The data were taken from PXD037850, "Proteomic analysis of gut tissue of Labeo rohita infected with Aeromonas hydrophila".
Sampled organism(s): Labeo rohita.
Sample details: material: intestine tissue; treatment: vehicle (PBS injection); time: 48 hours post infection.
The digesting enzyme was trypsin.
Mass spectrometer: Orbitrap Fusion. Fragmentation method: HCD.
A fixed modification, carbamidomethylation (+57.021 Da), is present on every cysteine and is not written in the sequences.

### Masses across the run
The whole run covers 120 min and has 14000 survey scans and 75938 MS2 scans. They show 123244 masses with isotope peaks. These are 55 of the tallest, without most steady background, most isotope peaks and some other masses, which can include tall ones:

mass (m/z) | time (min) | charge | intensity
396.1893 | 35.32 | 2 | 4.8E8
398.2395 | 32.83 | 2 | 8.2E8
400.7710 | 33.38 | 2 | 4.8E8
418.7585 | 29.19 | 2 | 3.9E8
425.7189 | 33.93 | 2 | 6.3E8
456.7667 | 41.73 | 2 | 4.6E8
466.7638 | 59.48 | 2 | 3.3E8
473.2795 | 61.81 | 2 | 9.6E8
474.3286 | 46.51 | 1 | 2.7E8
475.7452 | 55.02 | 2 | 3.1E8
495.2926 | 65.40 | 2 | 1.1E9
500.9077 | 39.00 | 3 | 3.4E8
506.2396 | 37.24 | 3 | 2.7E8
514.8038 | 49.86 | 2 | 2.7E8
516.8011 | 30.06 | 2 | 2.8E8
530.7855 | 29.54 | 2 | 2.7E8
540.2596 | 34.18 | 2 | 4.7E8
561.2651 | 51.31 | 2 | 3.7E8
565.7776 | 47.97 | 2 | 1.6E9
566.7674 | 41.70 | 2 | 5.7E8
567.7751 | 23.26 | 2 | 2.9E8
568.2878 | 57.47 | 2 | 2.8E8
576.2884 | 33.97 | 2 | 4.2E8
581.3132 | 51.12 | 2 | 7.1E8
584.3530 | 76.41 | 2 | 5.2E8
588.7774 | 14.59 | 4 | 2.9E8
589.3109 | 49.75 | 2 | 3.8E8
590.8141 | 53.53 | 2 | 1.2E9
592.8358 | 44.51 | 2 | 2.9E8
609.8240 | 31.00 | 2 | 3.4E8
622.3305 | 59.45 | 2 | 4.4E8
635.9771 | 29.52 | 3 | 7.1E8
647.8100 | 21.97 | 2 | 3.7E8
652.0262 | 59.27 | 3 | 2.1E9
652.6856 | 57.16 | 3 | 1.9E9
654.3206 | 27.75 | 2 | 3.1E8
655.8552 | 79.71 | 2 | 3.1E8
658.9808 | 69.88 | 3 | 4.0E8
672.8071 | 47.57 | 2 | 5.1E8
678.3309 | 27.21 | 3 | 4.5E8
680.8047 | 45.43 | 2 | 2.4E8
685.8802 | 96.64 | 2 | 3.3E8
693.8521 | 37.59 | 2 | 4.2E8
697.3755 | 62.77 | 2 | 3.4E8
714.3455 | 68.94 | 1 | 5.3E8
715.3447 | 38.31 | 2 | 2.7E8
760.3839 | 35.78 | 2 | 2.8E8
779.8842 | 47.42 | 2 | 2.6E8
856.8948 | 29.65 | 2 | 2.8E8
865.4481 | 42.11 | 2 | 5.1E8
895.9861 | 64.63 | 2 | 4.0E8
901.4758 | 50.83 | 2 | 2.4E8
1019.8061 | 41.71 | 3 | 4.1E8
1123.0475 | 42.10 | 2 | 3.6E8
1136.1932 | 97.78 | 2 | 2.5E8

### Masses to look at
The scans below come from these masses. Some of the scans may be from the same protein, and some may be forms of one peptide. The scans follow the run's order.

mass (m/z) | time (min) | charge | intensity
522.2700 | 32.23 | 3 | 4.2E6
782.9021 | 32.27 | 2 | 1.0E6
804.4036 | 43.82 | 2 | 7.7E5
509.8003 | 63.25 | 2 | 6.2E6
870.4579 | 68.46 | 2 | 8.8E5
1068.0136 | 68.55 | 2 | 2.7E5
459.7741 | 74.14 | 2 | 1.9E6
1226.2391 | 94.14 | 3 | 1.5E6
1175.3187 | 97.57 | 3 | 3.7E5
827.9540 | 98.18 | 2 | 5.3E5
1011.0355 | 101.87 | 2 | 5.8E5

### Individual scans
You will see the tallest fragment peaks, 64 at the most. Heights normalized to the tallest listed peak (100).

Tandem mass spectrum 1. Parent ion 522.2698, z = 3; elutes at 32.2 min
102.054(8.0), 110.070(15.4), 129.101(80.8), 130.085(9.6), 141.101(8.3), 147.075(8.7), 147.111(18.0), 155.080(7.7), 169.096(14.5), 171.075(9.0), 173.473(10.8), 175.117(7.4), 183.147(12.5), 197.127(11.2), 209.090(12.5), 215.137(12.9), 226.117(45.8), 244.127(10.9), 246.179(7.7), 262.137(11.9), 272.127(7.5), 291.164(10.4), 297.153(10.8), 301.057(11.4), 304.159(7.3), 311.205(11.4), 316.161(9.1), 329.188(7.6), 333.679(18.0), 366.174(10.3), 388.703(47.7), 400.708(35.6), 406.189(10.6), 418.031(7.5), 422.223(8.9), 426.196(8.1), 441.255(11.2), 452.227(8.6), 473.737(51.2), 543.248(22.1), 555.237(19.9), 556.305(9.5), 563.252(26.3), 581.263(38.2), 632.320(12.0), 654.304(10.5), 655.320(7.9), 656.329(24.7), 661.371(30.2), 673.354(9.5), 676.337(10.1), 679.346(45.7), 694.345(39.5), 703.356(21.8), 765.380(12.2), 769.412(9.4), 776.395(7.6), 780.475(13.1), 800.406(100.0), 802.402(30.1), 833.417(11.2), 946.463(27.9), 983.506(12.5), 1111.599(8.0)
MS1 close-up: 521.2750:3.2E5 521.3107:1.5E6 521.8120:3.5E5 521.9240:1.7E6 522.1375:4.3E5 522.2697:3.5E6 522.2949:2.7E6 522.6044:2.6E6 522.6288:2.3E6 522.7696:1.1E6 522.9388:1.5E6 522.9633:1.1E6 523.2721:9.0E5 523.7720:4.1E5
Assignment: EVHSQLAPAQEEVK [near certain, 99%]
What each peak is:
102.054(8.0) [a1], 110.070(15.4) [imm. H], 129.101(80.8) [y1-H2O], 130.085(9.6) [y1-NH3], 141.101(8.3) [unknown], 147.075(8.7) [unknown], 147.111(18.0) [y1], 155.080(7.7) [unknown], 169.096(14.5) [unknown], 171.075(9.0) [unknown], 173.473(10.8) [unknown], 175.117(7.4) [unknown], 183.147(12.5) [unknown], 197.127(11.2) [unknown], 209.090(12.5) [unknown], 215.137(12.9) [unknown], 226.117(45.8) [unknown], 244.127(10.9) [unknown], 246.179(7.7) [y2], 262.137(11.9) [unknown], 272.127(7.5) [unknown], 291.164(10.4) [unknown], 297.153(10.8) [int PAQ], 301.057(11.4) [unknown], 304.159(7.3) [unknown], 311.205(11.4) [unknown], 316.161(9.1) [unknown], 329.188(7.6) [unknown], 333.679(18.0) [unknown], 366.174(10.3) [b3], 388.703(47.7) [unknown], 400.708(35.6) [y7++], 406.189(10.6) [unknown], 418.031(7.5) [unknown], 422.223(8.9) [unknown], 426.196(8.1) [int PAQE], 441.255(11.2) [unknown], 452.227(8.6) [unknown], 473.737(51.2) [unknown], 543.248(22.1) [unknown], 555.237(19.9) [int PAQEE], 556.305(9.5) [unknown], 563.252(26.3) [b5-H2O], 581.263(38.2) [b5], 632.320(12.0) [y5], 654.304(10.5) [int PAQEEV], 655.320(7.9) [unknown], 656.329(24.7) [unknown], 661.371(30.2) [unknown], 673.354(9.5) [unknown], 676.337(10.1) [b6-H2O], 679.346(45.7) [unknown], 694.345(39.5) [b6], 703.356(21.8) [y6], 765.380(12.2) [b7], 769.412(9.4) [unknown], 776.395(7.6) [unknown], 780.475(13.1) [unknown], 800.406(100.0) [y7], 802.402(30.1) [unknown], 833.417(11.2) [unknown], 946.463(27.9) [unknown], 983.506(12.5) [unknown], 1111.599(8.0) [unknown]
Further peaks fit a co-eluting peptide: DKPLKDVIIHDSGK, charge 3, m/z 522.30; its peaks: 244.127: b2, 291.164: y3, 406.189: y4, 543.248: y5, 656.329: y6, 769.412: y7, 983.506: y9, 1111.599: y10

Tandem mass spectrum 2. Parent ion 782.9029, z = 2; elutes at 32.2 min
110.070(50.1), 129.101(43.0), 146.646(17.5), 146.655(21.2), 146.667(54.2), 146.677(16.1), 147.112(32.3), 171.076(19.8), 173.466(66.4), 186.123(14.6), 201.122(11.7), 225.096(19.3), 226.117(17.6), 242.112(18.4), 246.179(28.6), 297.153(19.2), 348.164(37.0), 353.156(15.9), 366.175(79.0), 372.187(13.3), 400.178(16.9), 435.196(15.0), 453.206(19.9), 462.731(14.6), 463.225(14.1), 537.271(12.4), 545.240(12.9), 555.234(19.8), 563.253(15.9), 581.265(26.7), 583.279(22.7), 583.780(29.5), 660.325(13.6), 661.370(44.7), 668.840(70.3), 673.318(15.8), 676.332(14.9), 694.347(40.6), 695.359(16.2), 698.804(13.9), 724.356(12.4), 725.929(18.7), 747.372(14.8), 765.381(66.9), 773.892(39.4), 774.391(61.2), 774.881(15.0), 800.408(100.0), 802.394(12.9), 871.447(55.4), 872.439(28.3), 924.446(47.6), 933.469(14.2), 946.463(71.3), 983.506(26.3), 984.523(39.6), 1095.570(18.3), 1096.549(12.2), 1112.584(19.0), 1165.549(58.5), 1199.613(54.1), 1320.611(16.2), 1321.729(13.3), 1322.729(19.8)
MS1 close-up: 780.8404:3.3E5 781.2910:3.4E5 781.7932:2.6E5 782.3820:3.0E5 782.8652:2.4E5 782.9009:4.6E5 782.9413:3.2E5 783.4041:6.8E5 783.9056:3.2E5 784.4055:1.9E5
Same neutral mass as scan 1, at another charge and at about the same time. The peaks in common include that scan's b3, b5, b6, b7, y1, y2 and y7.
Assignment: EVHSQLAPAQEEVK [near certain, 99%]
What each peak is:
110.070(50.1) [imm. H], 129.101(43.0) [y1-H2O], 146.646(17.5) [unknown], 146.655(21.2) [unknown], 146.667(54.2) [unknown], 146.677(16.1) [unknown], 147.112(32.3) [y1], 171.076(19.8) [unknown], 173.466(66.4) [unknown], 186.123(14.6) [unknown], 201.122(11.7) [a2], 225.096(19.3) [int HS], 226.117(17.6) [unknown], 242.112(18.4) [unknown], 246.179(28.6) [y2], 297.153(19.2) [int PAQ], 348.164(37.0) [b3-H2O], 353.156(15.9) [int HSQ], 366.175(79.0) [b3], 372.187(13.3) [unknown], 400.178(16.9) [unknown], 435.196(15.0) [b4-H2O], 453.206(19.9) [b4], 462.731(14.6) [unknown], 463.225(14.1) [unknown], 537.271(12.4) [unknown], 545.240(12.9) [unknown], 555.234(19.8) [int PAQEE], 563.253(15.9) [b5-H2O], 581.265(26.7) [b5], 583.279(22.7) [unknown], 583.780(29.5) [unknown], 660.325(13.6) [y12-NH3++], 661.370(44.7) [unknown], 668.840(70.3) [y12++], 673.318(15.8) [unknown], 676.332(14.9) [b6-H2O], 694.347(40.6) [b6], 695.359(16.2) [unknown], 698.804(13.9) [unknown], 724.356(12.4) [unknown], 725.929(18.7) [unknown], 747.372(14.8) [b7-H2O], 765.381(66.9) [b7], 773.892(39.4) [prec-H2O++], 774.391(61.2) [prec-NH3++], 774.881(15.0) [unknown], 800.408(100.0) [y7], 802.394(12.9) [unknown], 871.447(55.4) [y8], 872.439(28.3) [unknown], 924.446(47.6) [unknown], 933.469(14.2) [b9], 946.463(71.3) [unknown], 983.506(26.3) [unknown], 984.523(39.6) [y9], 1095.570(18.3) [y10-NH3], 1096.549(12.2) [unknown], 1112.584(19.0) [y10], 1165.549(58.5) [unknown], 1199.613(54.1) [y11], 1320.611(16.2) [unknown], 1321.729(13.3) [unknown], 1322.729(19.8) [unknown]

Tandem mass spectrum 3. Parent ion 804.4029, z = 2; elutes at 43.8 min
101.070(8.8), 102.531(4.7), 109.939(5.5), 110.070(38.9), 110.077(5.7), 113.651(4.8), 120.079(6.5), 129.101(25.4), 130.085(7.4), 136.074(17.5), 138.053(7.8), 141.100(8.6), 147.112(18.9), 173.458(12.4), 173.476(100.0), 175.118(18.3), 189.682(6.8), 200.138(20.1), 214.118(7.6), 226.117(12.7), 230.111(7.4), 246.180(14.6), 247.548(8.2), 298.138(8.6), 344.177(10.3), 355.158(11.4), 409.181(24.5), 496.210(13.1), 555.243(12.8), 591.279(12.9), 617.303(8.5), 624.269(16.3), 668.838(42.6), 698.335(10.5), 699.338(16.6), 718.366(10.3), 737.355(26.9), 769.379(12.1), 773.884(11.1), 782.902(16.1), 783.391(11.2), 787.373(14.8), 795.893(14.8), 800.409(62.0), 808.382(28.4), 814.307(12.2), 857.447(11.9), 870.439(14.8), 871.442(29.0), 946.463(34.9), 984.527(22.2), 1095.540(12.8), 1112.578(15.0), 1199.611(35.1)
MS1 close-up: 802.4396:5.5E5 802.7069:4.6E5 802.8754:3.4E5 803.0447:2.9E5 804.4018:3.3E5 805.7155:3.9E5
Against scan 2, the neutral mass is about 43.00 Da heavier. The peaks in common include scan 2's y1, y2, y7, y8, y9, y10, y11 and y12++. Shifted by that mass: that scan's b3 to 409.181, b4 to 496.210, b5 to 624.269, b6 to 737.355, b7 to 808.382.
Assignment: (+43.01)-EVHSQLAPAQEEVK [very likely, 85%]
What each peak is:
101.070(8.8) [imm. Q], 102.531(4.7) [unknown], 109.939(5.5) [unknown], 110.070(38.9) [imm. H], 110.077(5.7) [unknown], 113.651(4.8) [unknown], 120.079(6.5) [unknown], 129.101(25.4) [y1-H2O], 130.085(7.4) [y1-NH3], 136.074(17.5) [unknown], 138.053(7.8) [unknown], 141.100(8.6) [unknown], 147.112(18.9) [y1], 173.458(12.4) [unknown], 173.476(100.0) [unknown], 175.118(18.3) [unknown], 189.682(6.8) [unknown], 200.138(20.1) [unknown], 214.118(7.6) [unknown], 226.117(12.7) [unknown], 230.111(7.4) [unknown], 246.180(14.6) [y2], 247.548(8.2) [unknown], 298.138(8.6) [unknown], 344.177(10.3) [unknown], 355.158(11.4) [unknown], 409.181(24.5) [b3], 496.210(13.1) [b4], 555.243(12.8) [unknown], 591.279(12.9) [unknown], 617.303(8.5) [b11++], 624.269(16.3) [b5], 668.838(42.6) [y12++], 698.335(10.5) [unknown], 699.338(16.6) [unknown], 718.366(10.3) [y13++], 737.355(26.9) [b6], 769.379(12.1) [unknown], 773.884(11.1) [unknown], 782.902(16.1) [unknown], 783.391(11.2) [y7-NH3], 787.373(14.8) [unknown], 795.893(14.8) [prec-NH3++], 800.409(62.0) [y7], 808.382(28.4) [b7], 814.307(12.2) [unknown], 857.447(11.9) [unknown], 870.439(14.8) [unknown], 871.442(29.0) [y8], 946.463(34.9) [unknown], 984.527(22.2) [y9], 1095.540(12.8) [y10-NH3], 1112.578(15.0) [y10], 1199.611(35.1) [y11]

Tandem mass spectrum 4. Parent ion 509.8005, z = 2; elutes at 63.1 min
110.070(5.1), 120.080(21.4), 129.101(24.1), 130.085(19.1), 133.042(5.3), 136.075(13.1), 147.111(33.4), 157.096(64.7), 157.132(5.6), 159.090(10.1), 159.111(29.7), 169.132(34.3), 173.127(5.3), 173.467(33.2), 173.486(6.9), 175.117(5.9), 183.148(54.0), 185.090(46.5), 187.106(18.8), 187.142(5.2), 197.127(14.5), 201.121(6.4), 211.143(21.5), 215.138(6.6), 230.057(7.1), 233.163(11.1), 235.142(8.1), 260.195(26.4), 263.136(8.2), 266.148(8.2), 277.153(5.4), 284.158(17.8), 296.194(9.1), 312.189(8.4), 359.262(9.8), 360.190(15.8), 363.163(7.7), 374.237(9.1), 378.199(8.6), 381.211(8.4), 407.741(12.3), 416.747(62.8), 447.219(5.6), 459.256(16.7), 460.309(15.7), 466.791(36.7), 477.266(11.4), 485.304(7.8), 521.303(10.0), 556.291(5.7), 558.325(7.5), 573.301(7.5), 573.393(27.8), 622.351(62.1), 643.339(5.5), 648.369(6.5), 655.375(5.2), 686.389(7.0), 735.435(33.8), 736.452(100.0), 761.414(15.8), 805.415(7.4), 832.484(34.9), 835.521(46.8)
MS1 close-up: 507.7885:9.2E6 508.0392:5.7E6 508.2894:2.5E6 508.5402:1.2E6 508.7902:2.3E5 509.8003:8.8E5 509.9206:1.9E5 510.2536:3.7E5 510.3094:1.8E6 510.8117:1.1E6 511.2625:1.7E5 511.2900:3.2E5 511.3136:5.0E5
Assignment: VSPLTFNIK [near certain, 99%]
What each peak is:
110.070(5.1) [unknown], 120.080(21.4) [imm. F], 129.101(24.1) [y1-H2O], 130.085(19.1) [y1-NH3], 133.042(5.3) [unknown], 136.075(13.1) [unknown], 147.111(33.4) [y1], 157.096(64.7) [unknown], 157.132(5.6) [unknown], 159.090(10.1) [unknown], 159.111(29.7) [a2], 169.132(34.3) [unknown], 173.127(5.3) [unknown], 173.467(33.2) [unknown], 173.486(6.9) [unknown], 175.117(5.9) [unknown], 183.148(54.0) [unknown], 185.090(46.5) [unknown], 187.106(18.8) [b2], 187.142(5.2) [unknown], 197.127(14.5) [unknown], 201.121(6.4) [unknown], 211.143(21.5) [unknown], 215.138(6.6) [unknown], 230.057(7.1) [unknown], 233.163(11.1) [unknown], 235.142(8.1) [unknown], 260.195(26.4) [y2], 263.136(8.2) [unknown], 266.148(8.2) [b3-H2O], 277.153(5.4) [unknown], 284.158(17.8) [b3], 296.194(9.1) [unknown], 312.189(8.4) [int PLT], 359.262(9.8) [unknown], 360.190(15.8) [unknown], 363.163(7.7) [int TFN], 374.237(9.1) [y3], 378.199(8.6) [unknown], 381.211(8.4) [unknown], 407.741(12.3) [y7-H2O++], 416.747(62.8) [y7++], 447.219(5.6) [unknown], 459.256(16.7) [int PLTF], 460.309(15.7) [unknown], 466.791(36.7) [unknown], 477.266(11.4) [unknown], 485.304(7.8) [unknown], 521.303(10.0) [y4], 556.291(5.7) [unknown], 558.325(7.5) [unknown], 573.301(7.5) [int PLTFN], 573.393(27.8) [unknown], 622.351(62.1) [y5], 643.339(5.5) [unknown], 648.369(6.5) [unknown], 655.375(5.2) [unknown], 686.389(7.0) [unknown], 735.435(33.8) [y6], 736.452(100.0) [unknown], 761.414(15.8) [unknown], 805.415(7.4) [unknown], 832.484(34.9) [y7], 835.521(46.8) [unknown]

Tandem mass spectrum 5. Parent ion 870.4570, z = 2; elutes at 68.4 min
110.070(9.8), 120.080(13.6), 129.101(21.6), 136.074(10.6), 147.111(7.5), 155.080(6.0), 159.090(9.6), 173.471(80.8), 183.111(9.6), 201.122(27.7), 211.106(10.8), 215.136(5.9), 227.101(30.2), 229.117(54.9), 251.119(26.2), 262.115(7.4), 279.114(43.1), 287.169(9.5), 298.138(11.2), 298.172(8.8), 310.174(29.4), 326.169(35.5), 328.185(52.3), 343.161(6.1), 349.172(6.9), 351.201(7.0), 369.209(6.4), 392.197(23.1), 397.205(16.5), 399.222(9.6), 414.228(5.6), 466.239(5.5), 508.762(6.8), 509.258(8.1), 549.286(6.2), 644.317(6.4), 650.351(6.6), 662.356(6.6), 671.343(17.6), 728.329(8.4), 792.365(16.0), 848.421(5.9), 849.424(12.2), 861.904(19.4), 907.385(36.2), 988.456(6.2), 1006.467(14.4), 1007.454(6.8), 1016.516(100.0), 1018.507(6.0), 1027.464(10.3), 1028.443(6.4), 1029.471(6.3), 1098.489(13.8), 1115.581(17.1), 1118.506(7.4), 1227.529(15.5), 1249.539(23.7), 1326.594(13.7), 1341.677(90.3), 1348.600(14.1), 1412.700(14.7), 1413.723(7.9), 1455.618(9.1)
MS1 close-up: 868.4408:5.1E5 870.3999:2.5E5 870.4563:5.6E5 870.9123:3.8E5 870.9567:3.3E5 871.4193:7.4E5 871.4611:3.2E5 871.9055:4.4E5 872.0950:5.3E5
Assignment: EVVAPEVPAADLTVSDK [near certain, 99%]
What each peak is:
110.070(9.8) [unknown], 120.080(13.6) [unknown], 129.101(21.6) [y1-H2O], 136.074(10.6) [unknown], 147.111(7.5) [y1], 155.080(6.0) [unknown], 159.090(9.6) [unknown], 173.471(80.8) [unknown], 183.111(9.6) [unknown], 201.122(27.7) [a2], 211.106(10.8) [b2-H2O], 215.136(5.9) [int LT], 227.101(30.2) [int PE], 229.117(54.9) [b2], 251.119(26.2) [unknown], 262.115(7.4) [unknown], 279.114(43.1) [unknown], 287.169(9.5) [unknown], 298.138(11.2) [int APE], 298.172(8.8) [unknown], 310.174(29.4) [b3-H2O], 326.169(35.5) [int PEV], 328.185(52.3) [b3], 343.161(6.1) [unknown], 349.172(6.9) [y3], 351.201(7.0) [unknown], 369.209(6.4) [unknown], 392.197(23.1) [unknown], 397.205(16.5) [int VAPE], 399.222(9.6) [b4], 414.228(5.6) [unknown], 466.239(5.5) [unknown], 508.762(6.8) [y10++], 509.258(8.1) [unknown], 549.286(6.2) [y5], 644.317(6.4) [unknown], 650.351(6.6) [unknown], 662.356(6.6) [unknown], 671.343(17.6) [y13++], 728.329(8.4) [unknown], 792.365(16.0) [unknown], 848.421(5.9) [y8], 849.424(12.2) [unknown], 861.904(19.4) [unknown], 907.385(36.2) [unknown], 988.456(6.2) [unknown], 1006.467(14.4) [unknown], 1007.454(6.8) [unknown], 1016.516(100.0) [y10], 1018.507(6.0) [unknown], 1027.464(10.3) [unknown], 1028.443(6.4) [unknown], 1029.471(6.3) [unknown], 1098.489(13.8) [unknown], 1115.581(17.1) [y11], 1118.506(7.4) [unknown], 1227.529(15.5) [unknown], 1249.539(23.7) [unknown], 1326.594(13.7) [unknown], 1341.677(90.3) [y13], 1348.600(14.1) [unknown], 1412.700(14.7) [unknown], 1413.723(7.9) [unknown], 1455.618(9.1) [unknown]

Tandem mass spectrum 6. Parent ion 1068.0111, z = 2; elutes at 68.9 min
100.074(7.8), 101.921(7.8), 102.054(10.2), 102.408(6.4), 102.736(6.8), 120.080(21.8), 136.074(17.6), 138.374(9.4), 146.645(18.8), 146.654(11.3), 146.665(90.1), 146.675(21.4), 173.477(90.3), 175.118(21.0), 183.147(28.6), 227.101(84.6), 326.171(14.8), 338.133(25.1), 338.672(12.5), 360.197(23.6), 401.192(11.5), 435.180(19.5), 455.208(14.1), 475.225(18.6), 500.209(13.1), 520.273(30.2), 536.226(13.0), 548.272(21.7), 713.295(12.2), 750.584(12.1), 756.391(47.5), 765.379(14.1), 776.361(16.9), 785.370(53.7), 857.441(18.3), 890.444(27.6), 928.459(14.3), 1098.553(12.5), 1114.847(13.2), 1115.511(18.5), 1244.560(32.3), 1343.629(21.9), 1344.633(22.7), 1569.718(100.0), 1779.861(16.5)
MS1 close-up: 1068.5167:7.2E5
Assignment: EPEPLPEVEEETPAIDANR [near certain, 99%]
What each peak is:
100.074(7.8) [unknown], 101.921(7.8) [unknown], 102.054(10.2) [a1], 102.408(6.4) [unknown], 102.736(6.8) [unknown], 120.080(21.8) [unknown], 136.074(17.6) [unknown], 138.374(9.4) [unknown], 146.645(18.8) [unknown], 146.654(11.3) [unknown], 146.665(90.1) [unknown], 146.675(21.4) [unknown], 173.477(90.3) [unknown], 175.118(21.0) [y1], 183.147(28.6) [unknown], 227.101(84.6) [b2], 326.171(14.8) [int PEV], 338.133(25.1) [b3-H2O], 338.672(12.5) [unknown], 360.197(23.6) [y3], 401.192(11.5) [unknown], 435.180(19.5) [b4-H2O], 455.208(14.1) [int PEVE], 475.225(18.6) [y4], 500.209(13.1) [unknown], 520.273(30.2) [unknown], 536.226(13.0) [unknown], 548.272(21.7) [b5-H2O], 713.295(12.2) [int PEVEEE], 750.584(12.1) [unknown], 756.391(47.5) [y7], 765.379(14.1) [unknown], 776.361(16.9) [y14-H2O++], 785.370(53.7) [y14++], 857.441(18.3) [y8], 890.444(27.6) [y16++], 928.459(14.3) [unknown], 1098.553(12.5) [unknown], 1114.847(13.2) [unknown], 1115.511(18.5) [y10], 1244.560(32.3) [y11], 1343.629(21.9) [y12], 1344.633(22.7) [y12 isotope], 1569.718(100.0) [y14], 1779.861(16.5) [y16]

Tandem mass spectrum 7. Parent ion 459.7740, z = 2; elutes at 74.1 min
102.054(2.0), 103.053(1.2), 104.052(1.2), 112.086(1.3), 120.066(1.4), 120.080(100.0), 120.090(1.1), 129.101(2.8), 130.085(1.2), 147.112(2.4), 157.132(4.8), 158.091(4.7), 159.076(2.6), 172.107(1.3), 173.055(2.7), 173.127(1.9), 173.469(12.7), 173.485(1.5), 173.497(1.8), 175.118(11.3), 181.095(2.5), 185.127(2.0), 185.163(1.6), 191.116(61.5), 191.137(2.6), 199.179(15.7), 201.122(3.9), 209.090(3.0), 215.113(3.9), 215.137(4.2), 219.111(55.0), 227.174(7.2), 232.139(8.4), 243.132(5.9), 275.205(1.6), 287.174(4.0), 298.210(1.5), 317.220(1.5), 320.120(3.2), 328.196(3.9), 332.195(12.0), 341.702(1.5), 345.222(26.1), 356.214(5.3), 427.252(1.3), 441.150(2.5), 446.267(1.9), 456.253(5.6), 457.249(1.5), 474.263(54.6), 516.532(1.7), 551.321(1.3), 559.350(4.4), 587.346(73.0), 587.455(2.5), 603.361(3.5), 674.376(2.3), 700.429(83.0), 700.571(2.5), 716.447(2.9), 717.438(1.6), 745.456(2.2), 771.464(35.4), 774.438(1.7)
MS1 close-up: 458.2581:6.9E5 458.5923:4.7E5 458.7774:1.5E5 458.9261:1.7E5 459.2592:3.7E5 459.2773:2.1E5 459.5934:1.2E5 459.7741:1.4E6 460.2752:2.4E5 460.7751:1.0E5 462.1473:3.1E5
Assignment: FALLEIGR [near certain, 99%]
What each peak is:
102.054(2.0) [imm. E], 103.053(1.2) [unknown], 104.052(1.2) [unknown], 112.086(1.3) [imm. R-NH3], 120.066(1.4) [unknown], 120.080(100.0) [imm. F], 120.090(1.1) [unknown], 129.101(2.8) [unknown], 130.085(1.2) [unknown], 147.112(2.4) [unknown], 157.132(4.8) [int AL-CO], 158.091(4.7) [y1-NH3], 159.076(2.6) [unknown], 172.107(1.3) [unknown], 173.055(2.7) [unknown], 173.127(1.9) [unknown], 173.469(12.7) [unknown], 173.485(1.5) [unknown], 173.497(1.8) [unknown], 175.118(11.3) [y1], 181.095(2.5) [unknown], 185.127(2.0) [int AL], 185.163(1.6) [unknown], 191.116(61.5) [a2], 191.137(2.6) [unknown], 199.179(15.7) [int LL-CO], 201.122(3.9) [unknown], 209.090(3.0) [unknown], 215.113(3.9) [y2-NH3], 215.137(4.2) [int LE-CO], 219.111(55.0) [b2], 227.174(7.2) [int LL], 232.139(8.4) [y2], 243.132(5.9) [int LE], 275.205(1.6) [unknown], 287.174(4.0) [unknown], 298.210(1.5) [int ALL], 317.220(1.5) [unknown], 320.120(3.2) [unknown], 328.196(3.9) [y3-NH3], 332.195(12.0) [b3], 341.702(1.5) [unknown], 345.222(26.1) [y3], 356.214(5.3) [int LLE], 427.252(1.3) [int ALLE], 441.150(2.5) [unknown], 446.267(1.9) [unknown], 456.253(5.6) [y4-H2O], 457.249(1.5) [unknown], 474.263(54.6) [y4], 516.532(1.7) [unknown], 551.321(1.3) [unknown], 559.350(4.4) [unknown], 587.346(73.0) [y5], 587.455(2.5) [unknown], 603.361(3.5) [unknown], 674.376(2.3) [unknown], 700.429(83.0) [y6], 700.571(2.5) [unknown], 716.447(2.9) [unknown], 717.438(1.6) [unknown], 745.456(2.2) [unknown], 771.464(35.4) [y7], 774.438(1.7) [unknown]

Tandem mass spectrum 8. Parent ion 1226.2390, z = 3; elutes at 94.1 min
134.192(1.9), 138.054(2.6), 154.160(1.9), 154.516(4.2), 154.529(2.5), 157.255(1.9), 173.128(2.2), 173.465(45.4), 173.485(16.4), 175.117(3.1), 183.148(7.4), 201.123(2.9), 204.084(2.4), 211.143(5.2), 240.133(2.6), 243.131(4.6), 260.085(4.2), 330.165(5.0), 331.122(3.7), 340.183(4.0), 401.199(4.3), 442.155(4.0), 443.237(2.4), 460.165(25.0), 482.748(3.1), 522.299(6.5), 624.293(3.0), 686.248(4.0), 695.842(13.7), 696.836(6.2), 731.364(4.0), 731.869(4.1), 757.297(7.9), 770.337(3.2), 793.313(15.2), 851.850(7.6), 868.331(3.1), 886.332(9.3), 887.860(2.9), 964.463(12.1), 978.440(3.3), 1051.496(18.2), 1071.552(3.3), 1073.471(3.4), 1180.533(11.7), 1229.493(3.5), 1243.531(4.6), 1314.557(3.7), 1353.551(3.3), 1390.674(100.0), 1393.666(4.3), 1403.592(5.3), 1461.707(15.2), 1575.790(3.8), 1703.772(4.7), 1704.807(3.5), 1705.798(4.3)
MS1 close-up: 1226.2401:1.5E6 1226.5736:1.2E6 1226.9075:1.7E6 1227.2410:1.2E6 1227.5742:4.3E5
Assignment: SGDAEPEAEGSAQSESAVASIELAPIESPTEDLSFR [very likely, 90%]
What each peak is:
134.192(1.9) [unknown], 138.054(2.6) [unknown], 154.160(1.9) [unknown], 154.516(4.2) [unknown], 154.529(2.5) [unknown], 157.255(1.9) [unknown], 173.128(2.2) [int SI-CO], 173.465(45.4) [unknown], 173.485(16.4) [unknown], 175.117(3.1) [y1], 183.148(7.4) [int PI-CO], 201.123(2.9) [int SI], 204.084(2.4) [unknown], 211.143(5.2) [int PI], 240.133(2.6) [unknown], 243.131(4.6) [int IE], 260.085(4.2) [b3], 330.165(5.0) [int SIE], 331.122(3.7) [b4], 340.183(4.0) [int PIE], 401.199(4.3) [int ASIE], 442.155(4.0) [b5-H2O], 443.237(2.4) [unknown], 460.165(25.0) [b5], 482.748(3.1) [unknown], 522.299(6.5) [y4], 624.293(3.0) [unknown], 686.248(4.0) [b7], 695.842(13.7) [y12++], 696.836(6.2) [unknown], 731.364(4.0) [y13++], 731.869(4.1) [y13++ isotope], 757.297(7.9) [b8], 770.337(3.2) [unknown], 793.313(15.2) [unknown], 851.850(7.6) [unknown], 868.331(3.1) [b9-H2O], 886.332(9.3) [b9], 887.860(2.9) [unknown], 964.463(12.1) [y8], 978.440(3.3) [unknown], 1051.496(18.2) [y9], 1071.552(3.3) [unknown], 1073.471(3.4) [unknown], 1180.533(11.7) [y10], 1229.493(3.5) [b13], 1243.531(4.6) [unknown], 1314.557(3.7) [unknown], 1353.551(3.3) [unknown], 1390.674(100.0) [y12], 1393.666(4.3) [unknown], 1403.592(5.3) [unknown], 1461.707(15.2) [y13], 1575.790(3.8) [unknown], 1703.772(4.7) [unknown], 1704.807(3.5) [unknown], 1705.798(4.3) [unknown]

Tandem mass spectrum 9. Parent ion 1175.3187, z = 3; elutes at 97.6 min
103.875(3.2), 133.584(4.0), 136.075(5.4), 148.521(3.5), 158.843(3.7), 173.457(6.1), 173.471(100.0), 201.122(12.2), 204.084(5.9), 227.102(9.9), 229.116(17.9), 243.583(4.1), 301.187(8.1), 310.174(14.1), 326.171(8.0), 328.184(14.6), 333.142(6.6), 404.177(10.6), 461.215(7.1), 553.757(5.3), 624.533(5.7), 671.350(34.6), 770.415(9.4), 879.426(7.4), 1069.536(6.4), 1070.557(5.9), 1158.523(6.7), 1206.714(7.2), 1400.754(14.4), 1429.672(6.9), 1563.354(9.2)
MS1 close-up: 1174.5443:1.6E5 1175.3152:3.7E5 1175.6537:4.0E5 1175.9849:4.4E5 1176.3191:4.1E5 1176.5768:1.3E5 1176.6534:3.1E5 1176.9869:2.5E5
Compared with scan 5, the neutral mass is about 1784.03 Da heavier. Shared peaks include that scan's b2 and b3. Shifted by that mass, divided by the ion's charge: that scan's y10++ to 1400.754 (y27++ here), y13++ to 1563.354 (y30++ here).
Assignment: EVVAPEVPAADLTVSDKAPLLSDPILLVPICPGK [very likely, 90%]
What each peak is:
103.875(3.2) [unknown], 133.584(4.0) [unknown], 136.075(5.4) [unknown], 148.521(3.5) [unknown], 158.843(3.7) [unknown], 173.457(6.1) [unknown], 173.471(100.0) [unknown], 201.122(12.2) [a2], 204.084(5.9) [unknown], 227.102(9.9) [int PE], 229.116(17.9) [b2], 243.583(4.1) [unknown], 301.187(8.1) [y3], 310.174(14.1) [b3-H2O], 326.171(8.0) [unknown], 328.184(14.6) [b3], 333.142(6.6) [unknown], 404.177(10.6) [unknown], 461.215(7.1) [y4], 553.757(5.3) [unknown], 624.533(5.7) [unknown], 671.350(34.6) [y6], 770.415(9.4) [y7], 879.426(7.4) [unknown], 1069.536(6.4) [unknown], 1070.557(5.9) [unknown], 1158.523(6.7) [unknown], 1206.714(7.2) [y11], 1400.754(14.4) [y27++], 1429.672(6.9) [unknown], 1563.354(9.2) [y30++]

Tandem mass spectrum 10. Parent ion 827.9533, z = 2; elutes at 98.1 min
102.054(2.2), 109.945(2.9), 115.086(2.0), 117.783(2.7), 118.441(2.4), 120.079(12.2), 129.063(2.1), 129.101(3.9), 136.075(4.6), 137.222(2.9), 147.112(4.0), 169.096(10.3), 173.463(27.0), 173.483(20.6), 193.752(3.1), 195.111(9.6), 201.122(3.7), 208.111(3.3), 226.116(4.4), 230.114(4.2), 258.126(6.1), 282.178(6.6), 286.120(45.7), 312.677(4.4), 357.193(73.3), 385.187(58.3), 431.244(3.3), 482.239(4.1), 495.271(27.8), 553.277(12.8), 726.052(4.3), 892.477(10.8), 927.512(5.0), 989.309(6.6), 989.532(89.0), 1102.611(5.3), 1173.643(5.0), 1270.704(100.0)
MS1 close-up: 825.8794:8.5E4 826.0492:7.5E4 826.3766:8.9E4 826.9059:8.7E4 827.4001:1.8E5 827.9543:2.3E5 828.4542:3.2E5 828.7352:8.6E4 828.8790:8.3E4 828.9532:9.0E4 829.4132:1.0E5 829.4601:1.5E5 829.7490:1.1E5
Assignment: no confident match

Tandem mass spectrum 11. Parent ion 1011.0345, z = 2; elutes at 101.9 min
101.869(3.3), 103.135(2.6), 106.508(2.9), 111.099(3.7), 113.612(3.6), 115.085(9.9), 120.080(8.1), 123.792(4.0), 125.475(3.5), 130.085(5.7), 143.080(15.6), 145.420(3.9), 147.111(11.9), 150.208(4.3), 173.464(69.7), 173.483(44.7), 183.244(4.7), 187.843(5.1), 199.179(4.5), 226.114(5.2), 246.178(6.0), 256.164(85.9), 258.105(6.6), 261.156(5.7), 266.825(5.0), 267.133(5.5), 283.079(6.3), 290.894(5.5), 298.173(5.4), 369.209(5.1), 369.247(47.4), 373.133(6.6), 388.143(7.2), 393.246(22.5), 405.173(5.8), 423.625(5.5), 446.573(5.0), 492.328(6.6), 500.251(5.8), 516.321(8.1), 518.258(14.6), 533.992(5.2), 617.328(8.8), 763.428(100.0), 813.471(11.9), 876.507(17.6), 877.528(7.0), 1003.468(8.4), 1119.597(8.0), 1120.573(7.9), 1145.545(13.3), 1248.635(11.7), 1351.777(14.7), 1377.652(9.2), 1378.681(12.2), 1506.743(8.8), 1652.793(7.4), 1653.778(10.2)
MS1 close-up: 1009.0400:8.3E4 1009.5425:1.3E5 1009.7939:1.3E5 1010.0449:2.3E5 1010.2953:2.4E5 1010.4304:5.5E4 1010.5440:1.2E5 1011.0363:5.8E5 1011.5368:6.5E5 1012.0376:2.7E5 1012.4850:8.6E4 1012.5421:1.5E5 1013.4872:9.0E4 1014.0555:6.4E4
Assignment: (+43.01)-VLIFQEENEIPSSVFVK [very likely, 90%]
What each peak is:
101.869(3.3) [unknown], 103.135(2.6) [unknown], 106.508(2.9) [unknown], 111.099(3.7) [unknown], 113.612(3.6) [unknown], 115.085(9.9) [a1], 120.080(8.1) [imm. F], 123.792(4.0) [unknown], 125.475(3.5) [unknown], 130.085(5.7) [y1-NH3], 143.080(15.6) [b1], 145.420(3.9) [unknown], 147.111(11.9) [y1], 150.208(4.3) [unknown], 173.464(69.7) [unknown], 173.483(44.7) [unknown], 183.244(4.7) [unknown], 187.843(5.1) [unknown], 199.179(4.5) [unknown], 226.114(5.2) [unknown], 246.178(6.0) [y2], 256.164(85.9) [b2], 258.105(6.6) [int QE], 261.156(5.7) [int IF], 266.825(5.0) [unknown], 267.133(5.5) [unknown], 283.079(6.3) [unknown], 290.894(5.5) [unknown], 298.173(5.4) [int IPS], 369.209(5.1) [unknown], 369.247(47.4) [b3], 373.133(6.6) [int EEN], 388.143(7.2) [unknown], 393.246(22.5) [y3], 405.173(5.8) [int FQE], 423.625(5.5) [unknown], 446.573(5.0) [unknown], 492.328(6.6) [unknown], 500.251(5.8) [unknown], 516.321(8.1) [b4], 518.258(14.6) [int IFQE], 533.992(5.2) [unknown], 617.328(8.8) [int PSSVFV], 763.428(100.0) [y7], 813.471(11.9) [unknown], 876.507(17.6) [y8], 877.528(7.0) [unknown], 1003.468(8.4) [unknown], 1119.597(8.0) [y10], 1120.573(7.9) [unknown], 1145.545(13.3) [b9], 1248.635(11.7) [y11], 1351.777(14.7) [unknown], 1377.652(9.2) [unknown], 1378.681(12.2) [unknown], 1506.743(8.8) [unknown], 1652.793(7.4) [y14], 1653.778(10.2) [unknown]

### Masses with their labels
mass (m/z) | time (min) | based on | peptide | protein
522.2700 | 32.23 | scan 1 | EVHSQLAPAQEEVK | Serum deprivation-response-like protein (A0A498NNQ1)
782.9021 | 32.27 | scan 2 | EVHSQLAPAQEEVK | Serum deprivation-response-like protein (A0A498NNQ1)
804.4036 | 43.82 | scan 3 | (+43.01)-EVHSQLAPAQEEVK | Serum deprivation-response-like protein (A0A498NNQ1)
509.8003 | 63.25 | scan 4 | VSPLTFNIK | Serum deprivation-response-like protein (A0A498NNQ1)
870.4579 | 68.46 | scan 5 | EVVAPEVPAADLTVSDK | Uncharacterized protein (A0ABQ8MWK7)
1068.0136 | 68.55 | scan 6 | EPEPLPEVEEETPAIDANR | Serum deprivation-response-like protein (A0A498NNQ1)
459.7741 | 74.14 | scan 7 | FALLEIGR | Uncharacterized protein (A0ABQ8MWK7)
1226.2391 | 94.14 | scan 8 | SGDAEPEAEGSAQSESAVASIELAPIESPTEDLSFR | Serum deprivation-response-like protein (A0A498NNQ1)
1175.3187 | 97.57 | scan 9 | EVVAPEVPAADLTVSDKAPLLSDPILLVPICPGK | Uncharacterized protein (A0ABQ8MWK7)
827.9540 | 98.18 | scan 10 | no label | -
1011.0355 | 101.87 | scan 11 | (+43.01)-VLIFQEENEIPSSVFVK | Serum deprivation-response-like protein (A0A498NNQ1)

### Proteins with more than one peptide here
- Scans 1, 2, 3, 4, 6, 8 and 11: 5 peptides of Serum deprivation-response-like protein (ROHU_015593, A0A498NNQ1). These scans cover residues 178-213, 320-328 and 332-381 of its 576 residues.
- Scans 5, 7 and 9: 3 peptides of Uncharacterized protein (H4Q32_003666, A0ABQ8MWK7). These scans cover residues 1099-1106 and 1219-1252 of its 1256 residues.